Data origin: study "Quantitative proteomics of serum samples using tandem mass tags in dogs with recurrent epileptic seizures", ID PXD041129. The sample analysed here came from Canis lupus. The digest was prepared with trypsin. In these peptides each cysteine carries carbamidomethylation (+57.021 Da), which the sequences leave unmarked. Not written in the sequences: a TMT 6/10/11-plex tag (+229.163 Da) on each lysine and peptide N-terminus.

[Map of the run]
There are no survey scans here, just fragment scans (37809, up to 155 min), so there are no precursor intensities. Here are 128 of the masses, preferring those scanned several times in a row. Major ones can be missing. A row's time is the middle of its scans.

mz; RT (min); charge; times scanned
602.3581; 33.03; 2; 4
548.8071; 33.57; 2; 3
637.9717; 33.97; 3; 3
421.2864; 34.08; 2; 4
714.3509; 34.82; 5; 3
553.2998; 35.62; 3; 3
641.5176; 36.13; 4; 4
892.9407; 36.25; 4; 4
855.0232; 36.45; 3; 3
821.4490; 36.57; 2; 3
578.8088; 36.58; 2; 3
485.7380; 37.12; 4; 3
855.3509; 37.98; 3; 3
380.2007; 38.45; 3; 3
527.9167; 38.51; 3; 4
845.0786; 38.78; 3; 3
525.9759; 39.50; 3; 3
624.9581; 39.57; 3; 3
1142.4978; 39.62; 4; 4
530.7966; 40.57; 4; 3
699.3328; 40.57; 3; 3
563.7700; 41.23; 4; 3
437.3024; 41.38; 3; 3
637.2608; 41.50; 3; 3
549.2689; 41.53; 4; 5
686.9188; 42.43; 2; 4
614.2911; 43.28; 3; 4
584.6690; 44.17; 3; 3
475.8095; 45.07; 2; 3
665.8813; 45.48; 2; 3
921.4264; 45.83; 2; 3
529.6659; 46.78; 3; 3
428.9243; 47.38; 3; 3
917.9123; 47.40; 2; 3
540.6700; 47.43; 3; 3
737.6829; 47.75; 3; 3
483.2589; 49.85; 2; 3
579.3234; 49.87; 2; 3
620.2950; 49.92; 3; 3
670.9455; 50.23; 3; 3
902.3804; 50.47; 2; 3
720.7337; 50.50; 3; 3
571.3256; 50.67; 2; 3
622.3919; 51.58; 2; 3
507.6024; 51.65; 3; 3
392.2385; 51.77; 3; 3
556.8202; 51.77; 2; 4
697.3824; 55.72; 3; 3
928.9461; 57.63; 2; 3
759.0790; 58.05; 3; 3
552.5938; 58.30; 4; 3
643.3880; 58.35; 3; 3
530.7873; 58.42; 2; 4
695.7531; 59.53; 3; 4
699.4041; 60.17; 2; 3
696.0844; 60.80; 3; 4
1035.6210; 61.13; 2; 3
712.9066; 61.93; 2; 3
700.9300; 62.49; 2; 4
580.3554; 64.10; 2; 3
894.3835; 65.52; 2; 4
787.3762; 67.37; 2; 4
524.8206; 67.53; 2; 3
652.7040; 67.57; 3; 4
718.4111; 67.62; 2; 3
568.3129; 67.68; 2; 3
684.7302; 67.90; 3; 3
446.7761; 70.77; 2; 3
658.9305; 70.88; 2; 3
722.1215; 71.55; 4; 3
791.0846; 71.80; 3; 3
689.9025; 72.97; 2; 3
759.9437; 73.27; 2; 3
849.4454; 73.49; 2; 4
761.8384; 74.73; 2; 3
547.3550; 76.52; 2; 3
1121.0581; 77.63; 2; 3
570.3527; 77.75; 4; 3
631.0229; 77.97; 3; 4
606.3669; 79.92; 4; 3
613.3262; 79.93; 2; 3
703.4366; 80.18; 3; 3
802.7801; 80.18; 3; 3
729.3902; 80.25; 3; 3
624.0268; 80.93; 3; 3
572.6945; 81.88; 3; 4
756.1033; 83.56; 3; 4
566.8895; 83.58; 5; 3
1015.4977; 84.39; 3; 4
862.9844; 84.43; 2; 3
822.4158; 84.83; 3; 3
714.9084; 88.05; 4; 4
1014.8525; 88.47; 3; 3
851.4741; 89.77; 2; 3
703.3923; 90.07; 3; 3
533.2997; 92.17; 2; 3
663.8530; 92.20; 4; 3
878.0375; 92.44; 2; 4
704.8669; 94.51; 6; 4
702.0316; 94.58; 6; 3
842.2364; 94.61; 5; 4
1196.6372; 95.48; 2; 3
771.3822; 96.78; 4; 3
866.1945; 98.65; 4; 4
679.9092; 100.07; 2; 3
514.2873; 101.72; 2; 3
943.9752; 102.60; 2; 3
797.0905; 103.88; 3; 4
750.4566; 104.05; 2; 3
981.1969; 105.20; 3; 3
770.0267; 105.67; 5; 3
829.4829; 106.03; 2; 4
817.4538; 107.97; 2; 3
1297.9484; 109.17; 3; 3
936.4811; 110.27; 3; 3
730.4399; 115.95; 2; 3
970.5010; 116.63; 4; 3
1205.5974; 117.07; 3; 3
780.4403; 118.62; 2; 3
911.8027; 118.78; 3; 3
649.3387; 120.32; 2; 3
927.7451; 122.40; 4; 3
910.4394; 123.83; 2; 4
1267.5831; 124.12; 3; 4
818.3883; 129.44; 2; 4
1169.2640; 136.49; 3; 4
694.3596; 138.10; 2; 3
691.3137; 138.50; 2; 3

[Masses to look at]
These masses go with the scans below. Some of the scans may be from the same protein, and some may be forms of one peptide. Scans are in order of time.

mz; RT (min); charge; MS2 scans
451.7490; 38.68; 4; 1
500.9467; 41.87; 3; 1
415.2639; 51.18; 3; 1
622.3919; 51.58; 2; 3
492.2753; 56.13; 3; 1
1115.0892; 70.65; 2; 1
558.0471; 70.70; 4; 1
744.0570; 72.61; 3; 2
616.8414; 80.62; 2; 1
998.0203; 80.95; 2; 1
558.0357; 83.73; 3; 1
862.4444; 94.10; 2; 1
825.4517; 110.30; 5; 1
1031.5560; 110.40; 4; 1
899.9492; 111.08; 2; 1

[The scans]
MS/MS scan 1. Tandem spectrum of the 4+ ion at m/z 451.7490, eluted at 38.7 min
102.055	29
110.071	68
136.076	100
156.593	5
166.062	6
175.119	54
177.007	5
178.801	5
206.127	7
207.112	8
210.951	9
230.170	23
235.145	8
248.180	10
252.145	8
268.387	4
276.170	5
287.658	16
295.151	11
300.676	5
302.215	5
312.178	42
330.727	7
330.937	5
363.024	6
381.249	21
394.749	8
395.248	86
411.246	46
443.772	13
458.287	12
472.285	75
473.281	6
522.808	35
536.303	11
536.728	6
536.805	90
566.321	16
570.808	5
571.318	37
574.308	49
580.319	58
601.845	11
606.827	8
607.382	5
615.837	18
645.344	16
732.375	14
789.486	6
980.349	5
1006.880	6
ID: no confident match

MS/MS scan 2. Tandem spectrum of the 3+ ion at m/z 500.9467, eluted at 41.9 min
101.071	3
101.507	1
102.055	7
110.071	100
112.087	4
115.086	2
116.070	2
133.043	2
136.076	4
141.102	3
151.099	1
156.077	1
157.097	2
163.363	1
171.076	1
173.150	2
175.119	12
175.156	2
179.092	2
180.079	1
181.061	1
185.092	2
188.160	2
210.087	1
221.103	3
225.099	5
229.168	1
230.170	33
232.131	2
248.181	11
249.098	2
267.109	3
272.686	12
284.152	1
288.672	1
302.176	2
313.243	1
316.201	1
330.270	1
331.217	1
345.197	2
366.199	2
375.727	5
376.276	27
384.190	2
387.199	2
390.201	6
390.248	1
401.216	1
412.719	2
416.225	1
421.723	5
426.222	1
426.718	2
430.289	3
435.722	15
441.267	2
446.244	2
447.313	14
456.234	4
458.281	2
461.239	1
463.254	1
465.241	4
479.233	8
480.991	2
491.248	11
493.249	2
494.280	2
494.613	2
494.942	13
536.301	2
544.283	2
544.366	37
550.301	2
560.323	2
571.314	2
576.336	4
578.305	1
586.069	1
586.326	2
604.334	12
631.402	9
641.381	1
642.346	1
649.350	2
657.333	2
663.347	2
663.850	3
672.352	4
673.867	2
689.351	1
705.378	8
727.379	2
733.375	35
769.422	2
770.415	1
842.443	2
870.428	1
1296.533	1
ID: CTLEHSPAK
Assignment confidence: 0.99
Fragment matches: 376.276 -> y1, 447.313 -> y2, 544.366 -> y3, 272.686 -> y3(2+), 631.402 -> y4, 316.201 -> y4(2+), 390.201 -> b1, 491.248 -> b2, 604.334 -> b3, 733.375 -> b4, 870.428 -> b5, 435.722 -> b5(2+), 479.233 -> b6(2+), 430.289 -> y2-NH3, 375.727 -> y5-H2O(2+), 586.326 -> b3-H2O, 426.718 -> b5-H2O(2+), 463.254 -> a2, 576.336 -> a3, 705.378 -> a4, 842.443 -> a5, 494.942 -> precursor-H2O(3+), 157.097 -> internal SP-CO, 185.092 -> internal SP, 225.099 -> internal HS, 249.098 -> internal EH-H2O, 267.109 -> internal EH, 102.055 -> imm(E), 110.071 -> imm(H), 133.043 -> imm(C(cam)), 230.170 -> cleaved tag

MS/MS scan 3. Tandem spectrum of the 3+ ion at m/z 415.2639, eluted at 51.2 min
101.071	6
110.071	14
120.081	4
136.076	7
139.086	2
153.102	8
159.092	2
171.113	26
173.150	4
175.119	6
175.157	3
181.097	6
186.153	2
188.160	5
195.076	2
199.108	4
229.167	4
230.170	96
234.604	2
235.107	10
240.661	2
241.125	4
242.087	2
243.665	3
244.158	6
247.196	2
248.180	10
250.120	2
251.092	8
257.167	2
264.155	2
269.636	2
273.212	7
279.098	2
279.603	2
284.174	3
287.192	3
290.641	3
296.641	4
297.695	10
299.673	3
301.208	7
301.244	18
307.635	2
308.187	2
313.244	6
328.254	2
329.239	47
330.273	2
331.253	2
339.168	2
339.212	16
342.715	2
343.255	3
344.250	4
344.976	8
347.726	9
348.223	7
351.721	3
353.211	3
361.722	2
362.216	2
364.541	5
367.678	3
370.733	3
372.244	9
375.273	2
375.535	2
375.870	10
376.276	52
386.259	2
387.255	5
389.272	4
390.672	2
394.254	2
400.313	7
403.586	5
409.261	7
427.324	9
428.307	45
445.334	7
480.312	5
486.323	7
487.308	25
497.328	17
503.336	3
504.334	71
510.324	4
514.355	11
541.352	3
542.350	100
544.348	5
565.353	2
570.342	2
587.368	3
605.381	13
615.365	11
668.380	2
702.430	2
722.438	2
ID: VVNPTQK
Assignment confidence: 0.99
Fragment matches: 376.276 -> y1, 504.334 -> y2, 605.381 -> y3, 702.430 -> y4, 351.721 -> y4(2+), 329.239 -> b1, 428.307 -> b2, 542.350 -> b3, 486.323 -> y2-H2O, 487.308 -> y2-NH3, 244.158 -> y2-NH3(2+), 587.368 -> y3-H2O, 342.715 -> y4-H2O(2+), 722.438 -> b5-H2O, 301.244 -> a1, 400.313 -> a2, 514.355 -> a3, 409.261 -> precursor-H2O(3+), 171.113 -> internal PT-CO, 181.097 -> internal PT-H2O, 199.108 -> internal PT, 101.071 -> imm(Q), 230.170 -> cleaved tag

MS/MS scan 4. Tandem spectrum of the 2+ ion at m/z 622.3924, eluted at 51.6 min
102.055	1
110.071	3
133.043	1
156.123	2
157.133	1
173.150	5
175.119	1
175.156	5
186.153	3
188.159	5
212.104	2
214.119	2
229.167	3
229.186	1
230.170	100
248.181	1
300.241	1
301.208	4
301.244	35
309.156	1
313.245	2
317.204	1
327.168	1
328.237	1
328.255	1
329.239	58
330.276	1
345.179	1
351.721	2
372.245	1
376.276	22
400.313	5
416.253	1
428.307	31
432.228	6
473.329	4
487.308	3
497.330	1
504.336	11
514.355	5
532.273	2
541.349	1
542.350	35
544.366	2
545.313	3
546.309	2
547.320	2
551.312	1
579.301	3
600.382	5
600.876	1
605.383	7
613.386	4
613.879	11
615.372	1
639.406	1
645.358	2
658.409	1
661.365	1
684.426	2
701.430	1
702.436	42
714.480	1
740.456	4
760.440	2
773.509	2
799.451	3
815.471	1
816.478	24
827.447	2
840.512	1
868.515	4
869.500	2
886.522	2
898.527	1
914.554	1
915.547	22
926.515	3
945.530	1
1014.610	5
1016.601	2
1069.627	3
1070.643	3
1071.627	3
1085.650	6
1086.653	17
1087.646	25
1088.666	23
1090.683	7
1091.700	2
Same neutral mass as scan 3, in a different charge state and at about the same time. Recurring here: that scan's b1, b2, b3, y1, y2, y3, y4 and y4(2+).
ID: VVNPTQK
Assignment confidence: 0.99
Fragment matches: 376.276 -> y1, 504.336 -> y2, 605.383 -> y3, 702.436 -> y4, 351.721 -> y4(2+), 816.478 -> y5, 915.547 -> y6, 329.239 -> b1, 428.307 -> b2, 542.350 -> b3, 639.406 -> b4, 740.456 -> b5, 868.515 -> b6, 487.308 -> y2-NH3, 684.426 -> y4-H2O, 799.451 -> y5-NH3, 898.527 -> y6-NH3, 301.244 -> a1, 400.313 -> a2, 514.355 -> a3, 840.512 -> a6, 613.386 -> precursor-H2O(2+), 613.879 -> precursor-NH3(2+), 212.104 -> internal NP, 214.119 -> internal VN, 309.156 -> internal PTQ-H2O, 327.168 -> internal PTQ, 230.170 -> cleaved tag

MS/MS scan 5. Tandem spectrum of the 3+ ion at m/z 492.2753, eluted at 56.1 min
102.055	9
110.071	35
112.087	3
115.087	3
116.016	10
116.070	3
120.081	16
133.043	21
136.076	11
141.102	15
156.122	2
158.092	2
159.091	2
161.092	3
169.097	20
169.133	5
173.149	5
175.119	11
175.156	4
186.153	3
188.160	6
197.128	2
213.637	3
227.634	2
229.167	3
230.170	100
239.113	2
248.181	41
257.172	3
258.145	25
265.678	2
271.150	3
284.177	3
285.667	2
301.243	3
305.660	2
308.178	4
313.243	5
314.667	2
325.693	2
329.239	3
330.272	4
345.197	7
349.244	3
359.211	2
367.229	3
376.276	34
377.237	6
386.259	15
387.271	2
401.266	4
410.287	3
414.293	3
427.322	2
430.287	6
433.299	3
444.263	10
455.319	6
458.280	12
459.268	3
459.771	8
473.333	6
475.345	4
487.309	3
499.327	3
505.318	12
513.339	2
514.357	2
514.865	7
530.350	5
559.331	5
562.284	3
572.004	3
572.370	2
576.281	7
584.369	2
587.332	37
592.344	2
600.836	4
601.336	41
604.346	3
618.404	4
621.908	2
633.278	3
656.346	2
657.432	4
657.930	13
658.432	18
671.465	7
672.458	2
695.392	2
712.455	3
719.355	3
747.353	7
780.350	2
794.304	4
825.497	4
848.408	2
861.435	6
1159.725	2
ID: no reliable match

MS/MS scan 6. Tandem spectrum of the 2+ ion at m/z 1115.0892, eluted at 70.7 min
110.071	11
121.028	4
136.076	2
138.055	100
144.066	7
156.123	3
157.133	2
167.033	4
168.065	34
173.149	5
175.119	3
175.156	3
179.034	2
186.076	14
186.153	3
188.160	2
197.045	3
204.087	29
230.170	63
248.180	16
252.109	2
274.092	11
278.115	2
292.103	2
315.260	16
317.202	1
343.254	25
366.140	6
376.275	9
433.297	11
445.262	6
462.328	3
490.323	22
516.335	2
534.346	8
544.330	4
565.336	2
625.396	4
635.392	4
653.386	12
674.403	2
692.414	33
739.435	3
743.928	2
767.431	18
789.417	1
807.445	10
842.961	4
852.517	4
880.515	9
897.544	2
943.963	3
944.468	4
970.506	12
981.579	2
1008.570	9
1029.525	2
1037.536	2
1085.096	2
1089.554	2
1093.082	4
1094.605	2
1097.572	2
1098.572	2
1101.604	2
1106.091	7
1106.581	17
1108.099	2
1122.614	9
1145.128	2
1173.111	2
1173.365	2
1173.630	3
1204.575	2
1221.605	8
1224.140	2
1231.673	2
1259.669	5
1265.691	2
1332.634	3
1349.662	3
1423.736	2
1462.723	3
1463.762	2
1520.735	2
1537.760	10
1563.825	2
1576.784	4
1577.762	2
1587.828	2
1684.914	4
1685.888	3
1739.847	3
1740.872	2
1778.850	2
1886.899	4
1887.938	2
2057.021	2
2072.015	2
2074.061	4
ID: IFYNLQNHYDGTTGK
Assignment confidence: 0.99
Fragment matches: 376.275 -> y1, 433.297 -> y2, 534.346 -> y3, 635.392 -> y4, 692.414 -> y5, 807.445 -> y6, 970.506 -> y7, 1221.605 -> y9, 1349.662 -> y10, 1576.784 -> y12, 1739.847 -> y13, 943.963 -> y14(2+), 343.254 -> b1, 490.323 -> b2, 653.386 -> b3, 767.431 -> b4, 880.515 -> b5, 1008.570 -> b6, 1122.614 -> b7, 1259.669 -> b8, 1537.760 -> b10, 516.335 -> y3-H2O, 674.403 -> y5-H2O, 1089.554 -> y8-H2O, 1204.575 -> y9-NH3, 1332.634 -> y10-NH3, 1520.735 -> b10-NH3, 1577.762 -> b11-NH3, 1778.850 -> b13-H2O, 315.260 -> a1, 462.328 -> a2, 625.396 -> a3, 739.435 -> a4, 852.517 -> a5, 1231.673 -> a8, 1106.091 -> precursor-H2O(2+), 1106.581 -> precursor-NH3(2+), 252.109 -> internal NH, 278.115 -> internal YN, 110.071 -> imm(H), 136.076 -> imm(Y), 230.170 -> cleaved tag, 944.468 -> y14(2+) M+1

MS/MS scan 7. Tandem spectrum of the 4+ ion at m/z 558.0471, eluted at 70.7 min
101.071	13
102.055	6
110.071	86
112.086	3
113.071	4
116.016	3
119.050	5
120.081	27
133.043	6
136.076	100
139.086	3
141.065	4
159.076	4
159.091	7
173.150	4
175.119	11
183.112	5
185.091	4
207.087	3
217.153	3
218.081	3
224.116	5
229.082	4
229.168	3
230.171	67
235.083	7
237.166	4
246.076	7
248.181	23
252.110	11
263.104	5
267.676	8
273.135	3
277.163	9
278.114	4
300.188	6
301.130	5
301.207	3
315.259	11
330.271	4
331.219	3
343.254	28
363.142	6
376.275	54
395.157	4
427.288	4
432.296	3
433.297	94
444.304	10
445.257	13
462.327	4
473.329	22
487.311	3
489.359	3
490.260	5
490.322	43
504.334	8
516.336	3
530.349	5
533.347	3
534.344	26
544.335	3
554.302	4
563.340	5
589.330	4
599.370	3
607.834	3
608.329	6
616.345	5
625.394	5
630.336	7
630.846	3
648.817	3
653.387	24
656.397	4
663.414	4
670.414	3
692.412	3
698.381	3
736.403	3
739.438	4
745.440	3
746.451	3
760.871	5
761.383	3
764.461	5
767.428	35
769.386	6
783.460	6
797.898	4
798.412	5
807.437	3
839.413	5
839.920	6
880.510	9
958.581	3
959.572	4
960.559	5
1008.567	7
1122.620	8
Same neutral mass as scan 6, at another charge and at about the same time. Shared peaks include scan 6's b5, b6, b7, y1, y2, y3, y5 and y6.
ID: IFYNLQNHYDGTTGK
Assignment confidence: 0.99
Fragment matches: 376.275 -> y1, 433.297 -> y2, 217.153 -> y2(2+), 534.344 -> y3, 267.676 -> y3(2+), 692.412 -> y5, 807.437 -> y6, 343.254 -> b1, 490.322 -> b2, 653.387 -> b3, 767.428 -> b4, 880.510 -> b5, 1008.567 -> b6, 1122.620 -> b7, 630.336 -> b8(2+), 769.386 -> b10(2+), 797.898 -> b11(2+), 516.336 -> y3-H2O, 760.871 -> b10-NH3(2+), 839.413 -> b12-H2O(2+), 315.259 -> a1, 462.327 -> a2, 625.394 -> a3, 739.438 -> a4, 141.065 -> internal GT-H2O, 159.076 -> internal GT, 224.116 -> internal NH-CO, 252.110 -> internal NH, 273.135 -> internal HY-CO, 278.114 -> internal YN, 301.130 -> internal HY, 101.071 -> imm(Q), 110.071 -> imm(H), 120.081 -> imm(F), 136.076 -> imm(Y), 230.171 -> cleaved tag, 839.920 -> b12-H2O(2+) M+1

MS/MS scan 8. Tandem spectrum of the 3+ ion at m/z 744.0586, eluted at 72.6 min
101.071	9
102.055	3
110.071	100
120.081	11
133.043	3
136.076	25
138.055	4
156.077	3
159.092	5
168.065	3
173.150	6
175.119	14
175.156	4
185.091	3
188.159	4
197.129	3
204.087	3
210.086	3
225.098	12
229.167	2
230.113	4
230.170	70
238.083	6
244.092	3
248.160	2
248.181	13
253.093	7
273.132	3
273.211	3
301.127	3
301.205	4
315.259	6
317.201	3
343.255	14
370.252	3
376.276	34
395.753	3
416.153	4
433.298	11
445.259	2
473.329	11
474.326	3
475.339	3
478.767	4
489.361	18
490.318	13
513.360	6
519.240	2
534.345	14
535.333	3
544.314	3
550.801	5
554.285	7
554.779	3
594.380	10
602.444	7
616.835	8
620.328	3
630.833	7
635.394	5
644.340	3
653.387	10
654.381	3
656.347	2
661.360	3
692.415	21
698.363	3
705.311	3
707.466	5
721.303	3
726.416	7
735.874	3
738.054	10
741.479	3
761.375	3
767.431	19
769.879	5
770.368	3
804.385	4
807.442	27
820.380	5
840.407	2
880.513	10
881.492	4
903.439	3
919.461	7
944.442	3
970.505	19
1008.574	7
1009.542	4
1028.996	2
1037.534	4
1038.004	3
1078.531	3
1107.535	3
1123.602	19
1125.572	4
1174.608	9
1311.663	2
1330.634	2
Relative to scan 6, the neutral mass is about 0.99 Da heavier. Shared peaks include scan 6's b6, y1, y2, y3, y4, y5, y6 and y7. Moved by the same mass: scan 6's b7 to 1123.602.
ID: IFYNLQN(+0.98)HYDGTTGK
Assignment confidence: 0.95
Fragment matches: 376.276 -> y1, 433.298 -> y2, 534.345 -> y3, 635.394 -> y4, 692.415 -> y5, 807.442 -> y6, 970.505 -> y7, 554.285 -> y8(2+), 343.255 -> b1, 490.318 -> b2, 653.387 -> b3, 767.431 -> b4, 880.513 -> b5, 1008.574 -> b6, 1123.602 -> b7, 630.833 -> b8(2+), 769.879 -> b10(2+), 840.407 -> b12-NH3(2+), 315.259 -> a1, 738.054 -> precursor-H2O(3+), 225.098 -> internal N(+0.98)H-CO, 244.092 -> internal QN(+0.98), 253.093 -> internal N(+0.98)H, 273.132 -> internal HY-CO, 301.127 -> internal HY, 101.071 -> imm(Q), 110.071 -> imm(H), 120.081 -> imm(F), 136.076 -> imm(Y), 230.170 -> cleaved tag

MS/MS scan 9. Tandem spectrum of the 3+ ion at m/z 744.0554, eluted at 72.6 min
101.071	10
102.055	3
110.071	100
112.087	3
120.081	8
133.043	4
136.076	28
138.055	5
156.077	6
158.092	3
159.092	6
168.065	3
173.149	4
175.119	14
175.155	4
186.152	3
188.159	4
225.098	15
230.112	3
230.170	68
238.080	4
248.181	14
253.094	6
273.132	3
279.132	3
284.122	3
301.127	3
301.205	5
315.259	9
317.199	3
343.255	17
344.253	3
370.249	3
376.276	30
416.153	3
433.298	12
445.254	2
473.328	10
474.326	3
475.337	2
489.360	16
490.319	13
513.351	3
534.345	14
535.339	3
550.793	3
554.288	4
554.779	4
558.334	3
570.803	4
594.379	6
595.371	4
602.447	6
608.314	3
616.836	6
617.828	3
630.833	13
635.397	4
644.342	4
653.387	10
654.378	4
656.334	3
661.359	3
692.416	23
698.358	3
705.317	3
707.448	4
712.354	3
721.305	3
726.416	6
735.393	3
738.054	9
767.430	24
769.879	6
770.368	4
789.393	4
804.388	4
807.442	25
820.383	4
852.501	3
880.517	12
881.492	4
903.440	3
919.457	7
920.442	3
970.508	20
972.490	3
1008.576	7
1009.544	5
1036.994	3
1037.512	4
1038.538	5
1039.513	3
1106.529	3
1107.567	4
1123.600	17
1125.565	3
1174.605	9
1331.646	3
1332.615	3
The same precursor as scan 8 and at about the same time. Shared peaks include scan 8's y1, y2, y3, y4, y5, y6, y7 and y8(2+).
ID: IFYNLQN(+0.98)HYDGTTGK
Assignment confidence: 0.90
Alternative assignments: IFYNLQ(+0.98)NHYDGTTGK (0.05)
Positional isomers that this scan does not fully resolve.
Fragment matches for the leading candidate: 376.276 -> y1, 433.298 -> y2, 534.345 -> y3, 635.397 -> y4, 692.416 -> y5, 807.442 -> y6, 970.508 -> y7, 1107.567 -> y8, 554.288 -> y8(2+), 789.393 -> y12(2+), 343.255 -> b1, 490.319 -> b2, 653.387 -> b3, 767.430 -> b4, 880.517 -> b5, 1008.576 -> b6, 1123.600 -> b7, 630.833 -> b8(2+), 769.879 -> b10(2+), 315.259 -> a1, 738.054 -> precursor-H2O(3+), 225.098 -> internal N(+0.98)H-CO, 253.094 -> internal N(+0.98)H, 101.071 -> imm(Q), 110.071 -> imm(H), 120.081 -> imm(F), 136.076 -> imm(Y), 230.170 -> cleaved tag

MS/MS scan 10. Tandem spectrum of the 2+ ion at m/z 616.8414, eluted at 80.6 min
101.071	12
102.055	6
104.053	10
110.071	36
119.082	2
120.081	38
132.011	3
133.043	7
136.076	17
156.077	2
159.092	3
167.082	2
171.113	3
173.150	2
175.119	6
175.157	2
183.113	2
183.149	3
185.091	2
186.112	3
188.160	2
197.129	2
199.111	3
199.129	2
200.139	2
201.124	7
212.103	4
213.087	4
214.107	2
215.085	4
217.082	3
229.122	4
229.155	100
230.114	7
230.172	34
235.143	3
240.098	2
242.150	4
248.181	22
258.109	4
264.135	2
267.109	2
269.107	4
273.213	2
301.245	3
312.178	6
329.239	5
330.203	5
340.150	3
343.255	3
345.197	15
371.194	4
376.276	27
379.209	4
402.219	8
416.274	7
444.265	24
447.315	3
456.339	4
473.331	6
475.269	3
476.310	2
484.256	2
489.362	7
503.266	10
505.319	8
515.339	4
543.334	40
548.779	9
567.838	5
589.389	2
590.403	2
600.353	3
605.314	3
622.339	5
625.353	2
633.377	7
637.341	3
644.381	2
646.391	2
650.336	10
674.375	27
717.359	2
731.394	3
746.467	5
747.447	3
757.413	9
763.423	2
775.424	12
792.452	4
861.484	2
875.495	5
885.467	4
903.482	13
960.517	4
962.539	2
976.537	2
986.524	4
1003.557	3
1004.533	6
ID: DVVMTQTPL
Assignment confidence: 0.99
Fragment matches: 229.155 -> y2, 330.203 -> y3, 345.197 -> b1, 444.265 -> b2, 543.334 -> b3, 674.375 -> b4, 775.424 -> b5, 903.482 -> b6, 1004.533 -> b7, 757.413 -> b5-H2O, 885.467 -> b6-H2O, 986.524 -> b7-H2O, 416.274 -> a2, 515.339 -> a3, 976.537 -> a7, 101.071 -> imm(Q), 104.053 -> imm(M), 230.172 -> cleaved tag

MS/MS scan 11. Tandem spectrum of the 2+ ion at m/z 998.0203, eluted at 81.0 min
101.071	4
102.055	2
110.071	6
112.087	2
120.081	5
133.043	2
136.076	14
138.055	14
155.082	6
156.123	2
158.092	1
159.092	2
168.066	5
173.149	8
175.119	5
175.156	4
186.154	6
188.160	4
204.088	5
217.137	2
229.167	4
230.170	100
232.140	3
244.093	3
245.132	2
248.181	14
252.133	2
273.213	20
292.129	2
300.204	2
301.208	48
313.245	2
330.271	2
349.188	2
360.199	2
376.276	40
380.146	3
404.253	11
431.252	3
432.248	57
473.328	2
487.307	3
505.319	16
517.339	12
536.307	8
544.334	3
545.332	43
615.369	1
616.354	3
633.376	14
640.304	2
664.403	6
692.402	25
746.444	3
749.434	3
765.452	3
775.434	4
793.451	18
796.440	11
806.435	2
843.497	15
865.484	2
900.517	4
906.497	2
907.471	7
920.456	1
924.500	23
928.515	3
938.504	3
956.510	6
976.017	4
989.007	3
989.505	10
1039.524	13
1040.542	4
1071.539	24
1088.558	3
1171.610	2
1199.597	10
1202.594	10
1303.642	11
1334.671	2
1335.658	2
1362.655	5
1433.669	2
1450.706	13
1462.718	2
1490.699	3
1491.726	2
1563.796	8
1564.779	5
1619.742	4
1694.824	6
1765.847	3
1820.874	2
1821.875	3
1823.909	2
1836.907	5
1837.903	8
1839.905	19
ID: AMLFTYDQYQEK
Assignment confidence: 0.99
Fragment matches: 376.276 -> y1, 505.319 -> y2, 633.376 -> y3, 796.440 -> y4, 924.500 -> y5, 1039.524 -> y6, 1202.594 -> y7, 1303.642 -> y8, 1450.706 -> y9, 1563.796 -> y10, 1694.824 -> y11, 301.208 -> b1, 432.248 -> b2, 545.332 -> b3, 692.402 -> b4, 793.451 -> b5, 956.510 -> b6, 1071.539 -> b7, 1199.597 -> b8, 1362.655 -> b9, 487.307 -> y2-H2O, 615.369 -> y3-H2O, 616.354 -> y3-NH3, 906.497 -> y5-H2O, 907.471 -> y5-NH3, 1433.669 -> y9-NH3, 775.434 -> b5-H2O, 938.504 -> b6-H2O, 273.213 -> a1, 404.253 -> a2, 517.339 -> a3, 664.403 -> a4, 765.452 -> a5, 928.515 -> a6, 1171.610 -> a8, 1334.671 -> a9, 989.007 -> precursor-H2O(2+), 989.505 -> precursor-NH3(2+), 217.137 -> internal ML-CO, 244.093 -> internal DQ, 245.132 -> internal ML, 292.129 -> internal QY, 380.146 -> internal TYD, 101.071 -> imm(Q), 102.055 -> imm(E), 120.081 -> imm(F), 136.076 -> imm(Y), 230.170 -> cleaved tag

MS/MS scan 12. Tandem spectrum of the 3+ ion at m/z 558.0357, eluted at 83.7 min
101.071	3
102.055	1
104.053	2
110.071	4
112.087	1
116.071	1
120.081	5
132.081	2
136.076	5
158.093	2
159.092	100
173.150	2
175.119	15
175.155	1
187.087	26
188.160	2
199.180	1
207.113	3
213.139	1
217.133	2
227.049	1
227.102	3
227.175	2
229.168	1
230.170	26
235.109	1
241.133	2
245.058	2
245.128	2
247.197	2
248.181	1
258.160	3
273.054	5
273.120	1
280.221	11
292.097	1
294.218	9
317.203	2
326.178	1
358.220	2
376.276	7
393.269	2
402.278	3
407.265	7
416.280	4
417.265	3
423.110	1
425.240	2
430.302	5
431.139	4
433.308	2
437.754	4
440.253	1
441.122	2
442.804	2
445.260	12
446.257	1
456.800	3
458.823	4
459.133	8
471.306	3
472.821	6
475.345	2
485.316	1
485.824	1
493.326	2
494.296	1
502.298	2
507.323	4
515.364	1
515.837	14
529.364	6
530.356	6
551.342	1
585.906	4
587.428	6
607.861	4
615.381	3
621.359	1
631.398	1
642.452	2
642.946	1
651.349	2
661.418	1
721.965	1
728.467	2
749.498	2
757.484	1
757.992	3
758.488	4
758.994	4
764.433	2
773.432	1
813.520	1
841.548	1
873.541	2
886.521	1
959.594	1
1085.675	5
ID: KPFLIIIVDR
Assignment confidence: 0.99
Fragment matches: 175.119 -> y1, 502.298 -> y4, 615.381 -> y5, 728.467 -> y6, 841.548 -> y7, 1085.675 -> y9, 587.428 -> b1, 294.218 -> b1(2+), 416.280 -> b3(2+), 472.821 -> b4(2+), 529.364 -> b5(2+), 585.906 -> b6(2+), 642.452 -> b7(2+), 749.498 -> b9(2+), 158.093 -> y1-NH3, 273.120 -> y2-NH3, 112.087 -> imm(R-NH3), 120.081 -> imm(F), 230.170 -> cleaved tag

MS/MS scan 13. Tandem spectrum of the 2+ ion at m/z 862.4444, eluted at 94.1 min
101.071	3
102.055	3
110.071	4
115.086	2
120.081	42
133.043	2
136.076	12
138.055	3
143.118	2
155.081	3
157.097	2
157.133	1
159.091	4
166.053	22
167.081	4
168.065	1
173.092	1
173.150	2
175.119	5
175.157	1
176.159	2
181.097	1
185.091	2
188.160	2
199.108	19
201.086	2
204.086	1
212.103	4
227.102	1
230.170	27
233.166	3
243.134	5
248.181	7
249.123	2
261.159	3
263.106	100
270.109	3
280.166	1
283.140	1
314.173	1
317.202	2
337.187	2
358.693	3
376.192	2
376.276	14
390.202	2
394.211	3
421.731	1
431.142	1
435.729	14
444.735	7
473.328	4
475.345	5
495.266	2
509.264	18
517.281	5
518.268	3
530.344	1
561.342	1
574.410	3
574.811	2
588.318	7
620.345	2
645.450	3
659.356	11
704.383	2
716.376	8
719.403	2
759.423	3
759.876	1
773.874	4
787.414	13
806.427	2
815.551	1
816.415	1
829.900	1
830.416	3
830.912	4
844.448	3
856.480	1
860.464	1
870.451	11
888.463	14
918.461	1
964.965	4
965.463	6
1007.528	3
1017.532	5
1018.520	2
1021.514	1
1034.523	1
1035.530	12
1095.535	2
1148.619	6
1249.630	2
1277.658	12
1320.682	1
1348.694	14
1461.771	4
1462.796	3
ID: GTEAAGATFLEAIPM(+15.99)
Assignment confidence: 0.90
Alternative assignments: GTEAAGATFLEAIP(+15.99)M (0.10)
Positional isomers that this scan does not fully resolve.
Fragment matches for the leading candidate: 166.053 -> y1, 263.106 -> y2, 376.192 -> y3, 517.281 -> b3, 588.318 -> b4, 659.356 -> b5, 716.376 -> b6, 787.414 -> b7, 888.463 -> b8, 1035.530 -> b9, 1148.619 -> b10, 1277.658 -> b11, 1348.694 -> b12, 1461.771 -> b13, 199.108 -> y2-CH4SO, 870.451 -> b8-H2O, 759.423 -> a7, 860.464 -> a8, 155.081 -> internal AT-H2O, 173.092 -> internal AT, 201.086 -> internal EA, 233.166 -> internal FL-CO, 243.134 -> internal LE, 249.123 -> internal TF, 261.159 -> internal FL, 314.173 -> internal LEA, 390.202 -> internal FLE, 102.055 -> imm(E), 120.081 -> imm(F), 230.170 -> cleaved tag

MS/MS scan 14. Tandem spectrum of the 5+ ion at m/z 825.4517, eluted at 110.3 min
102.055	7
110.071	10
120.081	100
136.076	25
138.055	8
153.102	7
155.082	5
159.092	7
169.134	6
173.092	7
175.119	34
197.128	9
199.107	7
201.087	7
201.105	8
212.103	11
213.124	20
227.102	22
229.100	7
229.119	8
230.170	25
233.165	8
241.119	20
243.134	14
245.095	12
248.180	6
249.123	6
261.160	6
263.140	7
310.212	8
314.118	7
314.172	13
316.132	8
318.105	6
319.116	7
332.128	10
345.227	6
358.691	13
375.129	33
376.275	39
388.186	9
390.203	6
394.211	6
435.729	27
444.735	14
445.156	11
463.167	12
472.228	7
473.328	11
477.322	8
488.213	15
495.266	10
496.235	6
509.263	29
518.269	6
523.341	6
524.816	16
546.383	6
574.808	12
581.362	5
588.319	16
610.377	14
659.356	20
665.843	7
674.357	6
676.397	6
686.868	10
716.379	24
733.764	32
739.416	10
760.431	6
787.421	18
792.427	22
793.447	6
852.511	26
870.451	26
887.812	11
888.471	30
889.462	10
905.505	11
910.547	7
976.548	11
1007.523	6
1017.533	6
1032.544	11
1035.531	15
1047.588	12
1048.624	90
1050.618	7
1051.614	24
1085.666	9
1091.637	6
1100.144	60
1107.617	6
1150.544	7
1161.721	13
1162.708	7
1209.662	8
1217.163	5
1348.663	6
ID: GTEAAGATFLEAIPMSM(+15.99)PPSVDFNKPFLIIIVDR selected as M+1
Assignment confidence: 0.55
Alternative assignments: GTEAAGATFLEAIPM(+15.99)SMPPSVDFNKPFLIIIVDR selected as M+1 (0.30); other (0.15)
Positional isomers that this scan does not fully resolve.
Fragment matches for the leading candidate: 175.119 -> y1, 1085.666 -> y9, 852.511 -> y12(2+), 1051.614 -> y16(2+), 1100.144 -> y17(2+), 733.764 -> y17(3+), 1217.163 -> y19(2+), 887.812 -> y21(3+), 588.319 -> b4, 659.356 -> b5, 716.379 -> b6, 787.421 -> b7, 888.471 -> b8, 1035.531 -> b9, 1091.637 -> y17-NH3(2+), 870.451 -> b8-H2O, 1017.533 -> b9-H2O, 314.118 -> internal SM(+15.99)P-H2O, 314.172 -> internal LEA, 316.132 -> internal PMS, 332.128 -> internal SM(+15.99)P, 390.203 -> internal FLE, 463.167 -> internal PMSM(+15.99), 102.055 -> imm(E), 120.081 -> imm(F), 230.170 -> cleaved tag

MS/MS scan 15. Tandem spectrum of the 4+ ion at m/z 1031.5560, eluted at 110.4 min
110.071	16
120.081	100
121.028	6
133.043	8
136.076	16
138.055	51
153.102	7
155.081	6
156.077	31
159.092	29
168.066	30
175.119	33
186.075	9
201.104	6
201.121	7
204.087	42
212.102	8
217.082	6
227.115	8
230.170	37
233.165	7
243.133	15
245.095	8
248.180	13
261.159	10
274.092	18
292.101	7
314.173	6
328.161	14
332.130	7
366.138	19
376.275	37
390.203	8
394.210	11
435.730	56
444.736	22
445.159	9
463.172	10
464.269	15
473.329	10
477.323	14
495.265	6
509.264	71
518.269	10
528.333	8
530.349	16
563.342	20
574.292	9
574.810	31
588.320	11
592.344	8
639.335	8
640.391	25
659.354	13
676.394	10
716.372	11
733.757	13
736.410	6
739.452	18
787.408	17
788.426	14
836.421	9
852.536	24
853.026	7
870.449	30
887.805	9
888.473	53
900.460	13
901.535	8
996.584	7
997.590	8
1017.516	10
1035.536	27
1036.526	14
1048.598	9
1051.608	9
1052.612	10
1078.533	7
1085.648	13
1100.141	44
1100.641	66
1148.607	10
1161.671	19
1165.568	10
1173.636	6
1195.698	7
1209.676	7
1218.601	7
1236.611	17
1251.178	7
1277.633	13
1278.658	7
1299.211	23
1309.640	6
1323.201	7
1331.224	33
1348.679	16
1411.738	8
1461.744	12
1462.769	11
ID: GTEAAGATFLEAIPMSM(+15.99)PPSVDFNKPFLIIIVDR selected as M+1
Assignment confidence: 0.50
Alternative assignments: GTEAAGATFLEAIPM(+15.99)SMPPSVDFNKPFLIIIVDR selected as M+1 (0.30); GTEAAGATFLEAIP(+15.99)MSMPPSVDFNKPFLIIIVDR selected as M+1 (0.05)
Positional isomers that this scan does not fully resolve.
Fragment matches for the leading candidate: 175.119 -> y1, 1085.648 -> y9, 852.536 -> y12(2+), 1051.608 -> y16(2+), 1100.141 -> y17(2+), 733.757 -> y17(3+), 1173.636 -> y18(2+), 1331.224 -> y21(2+), 887.805 -> y21(3+), 588.320 -> b4, 659.354 -> b5, 716.372 -> b6, 787.408 -> b7, 888.473 -> b8, 1035.536 -> b9, 1148.607 -> b10, 1277.633 -> b11, 1348.679 -> b12, 1461.744 -> b13, 901.535 -> y13-NH3(2+), 1299.211 -> y21-CH4SO(2+), 870.449 -> b8-H2O, 1017.516 -> b9-H2O, 390.203 -> internal FLE, 120.081 -> imm(F), 230.170 -> cleaved tag, 1100.641 -> y17(2+) M+1

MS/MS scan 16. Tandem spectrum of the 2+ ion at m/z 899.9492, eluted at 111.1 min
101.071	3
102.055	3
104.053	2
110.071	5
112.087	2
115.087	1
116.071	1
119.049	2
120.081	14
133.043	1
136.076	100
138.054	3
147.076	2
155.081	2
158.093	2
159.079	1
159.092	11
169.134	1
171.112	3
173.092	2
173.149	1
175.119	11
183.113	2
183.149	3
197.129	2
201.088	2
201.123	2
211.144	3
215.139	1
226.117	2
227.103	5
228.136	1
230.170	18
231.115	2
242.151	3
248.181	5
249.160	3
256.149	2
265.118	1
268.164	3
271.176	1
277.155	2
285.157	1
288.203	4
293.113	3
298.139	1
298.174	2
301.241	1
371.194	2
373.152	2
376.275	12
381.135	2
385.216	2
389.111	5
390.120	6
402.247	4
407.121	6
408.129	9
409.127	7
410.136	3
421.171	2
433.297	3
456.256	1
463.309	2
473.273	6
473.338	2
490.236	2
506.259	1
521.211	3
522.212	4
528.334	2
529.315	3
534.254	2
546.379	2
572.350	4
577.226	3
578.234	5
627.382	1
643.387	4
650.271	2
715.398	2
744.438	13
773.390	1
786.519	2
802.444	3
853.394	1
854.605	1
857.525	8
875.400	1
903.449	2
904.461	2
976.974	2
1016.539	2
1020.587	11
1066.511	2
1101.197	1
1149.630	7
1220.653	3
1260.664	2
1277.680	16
ID: unassigned

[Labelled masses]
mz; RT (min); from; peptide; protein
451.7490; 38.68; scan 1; unassigned; -
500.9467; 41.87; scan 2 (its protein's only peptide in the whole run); CTLEHSPAK; ShKT domain-containing protein (A0A8C0RY05) (rests on one peptide)
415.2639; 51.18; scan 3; VVNPTQK; SERPINA1
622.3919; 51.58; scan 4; VVNPTQK; SERPINA1
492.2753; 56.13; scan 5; unassigned; -
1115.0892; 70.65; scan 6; IFYNLQNHYDGTTGK; ADIPOQ
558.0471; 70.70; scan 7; IFYNLQNHYDGTTGK; ADIPOQ
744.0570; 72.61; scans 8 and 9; IFYNLQN(+0.98)HYDGTTGK; ADIPOQ
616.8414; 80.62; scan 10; DVVMTQTPL; -
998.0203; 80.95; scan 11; AMLFTYDQYQEK; ADIPOQ
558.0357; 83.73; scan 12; KPFLIIIVDR; SERPINA1
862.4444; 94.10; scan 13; GTEAAGATFLEAIPM(+15.99) (site uncertain); SERPINA1
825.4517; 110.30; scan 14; GTEAAGATFLEAIPMSM(+15.99)PPSVDFNKPFLIIIVDR selected as M+1 (site uncertain); SERPINA1
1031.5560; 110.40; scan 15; GTEAAGATFLEAIPMSM(+15.99)PPSVDFNKPFLIIIVDR selected as M+1 (site uncertain); SERPINA1
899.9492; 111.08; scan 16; unassigned; -

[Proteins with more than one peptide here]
- Scans 3, 4, 12, 13, 14 and 15: 4 peptides of Serpin family A member 1 (SERPINA1, A0A8P0SPL0). These scans cover residues 369-402 and 413-419 of its 419 residues.
- Scans 6, 7, 8, 9 and 11: 2 peptides of Adiponectin D (ADIPOQ, A0A0B4J198). These scans cover residues 144-158 and 190-201 of its 253 residues.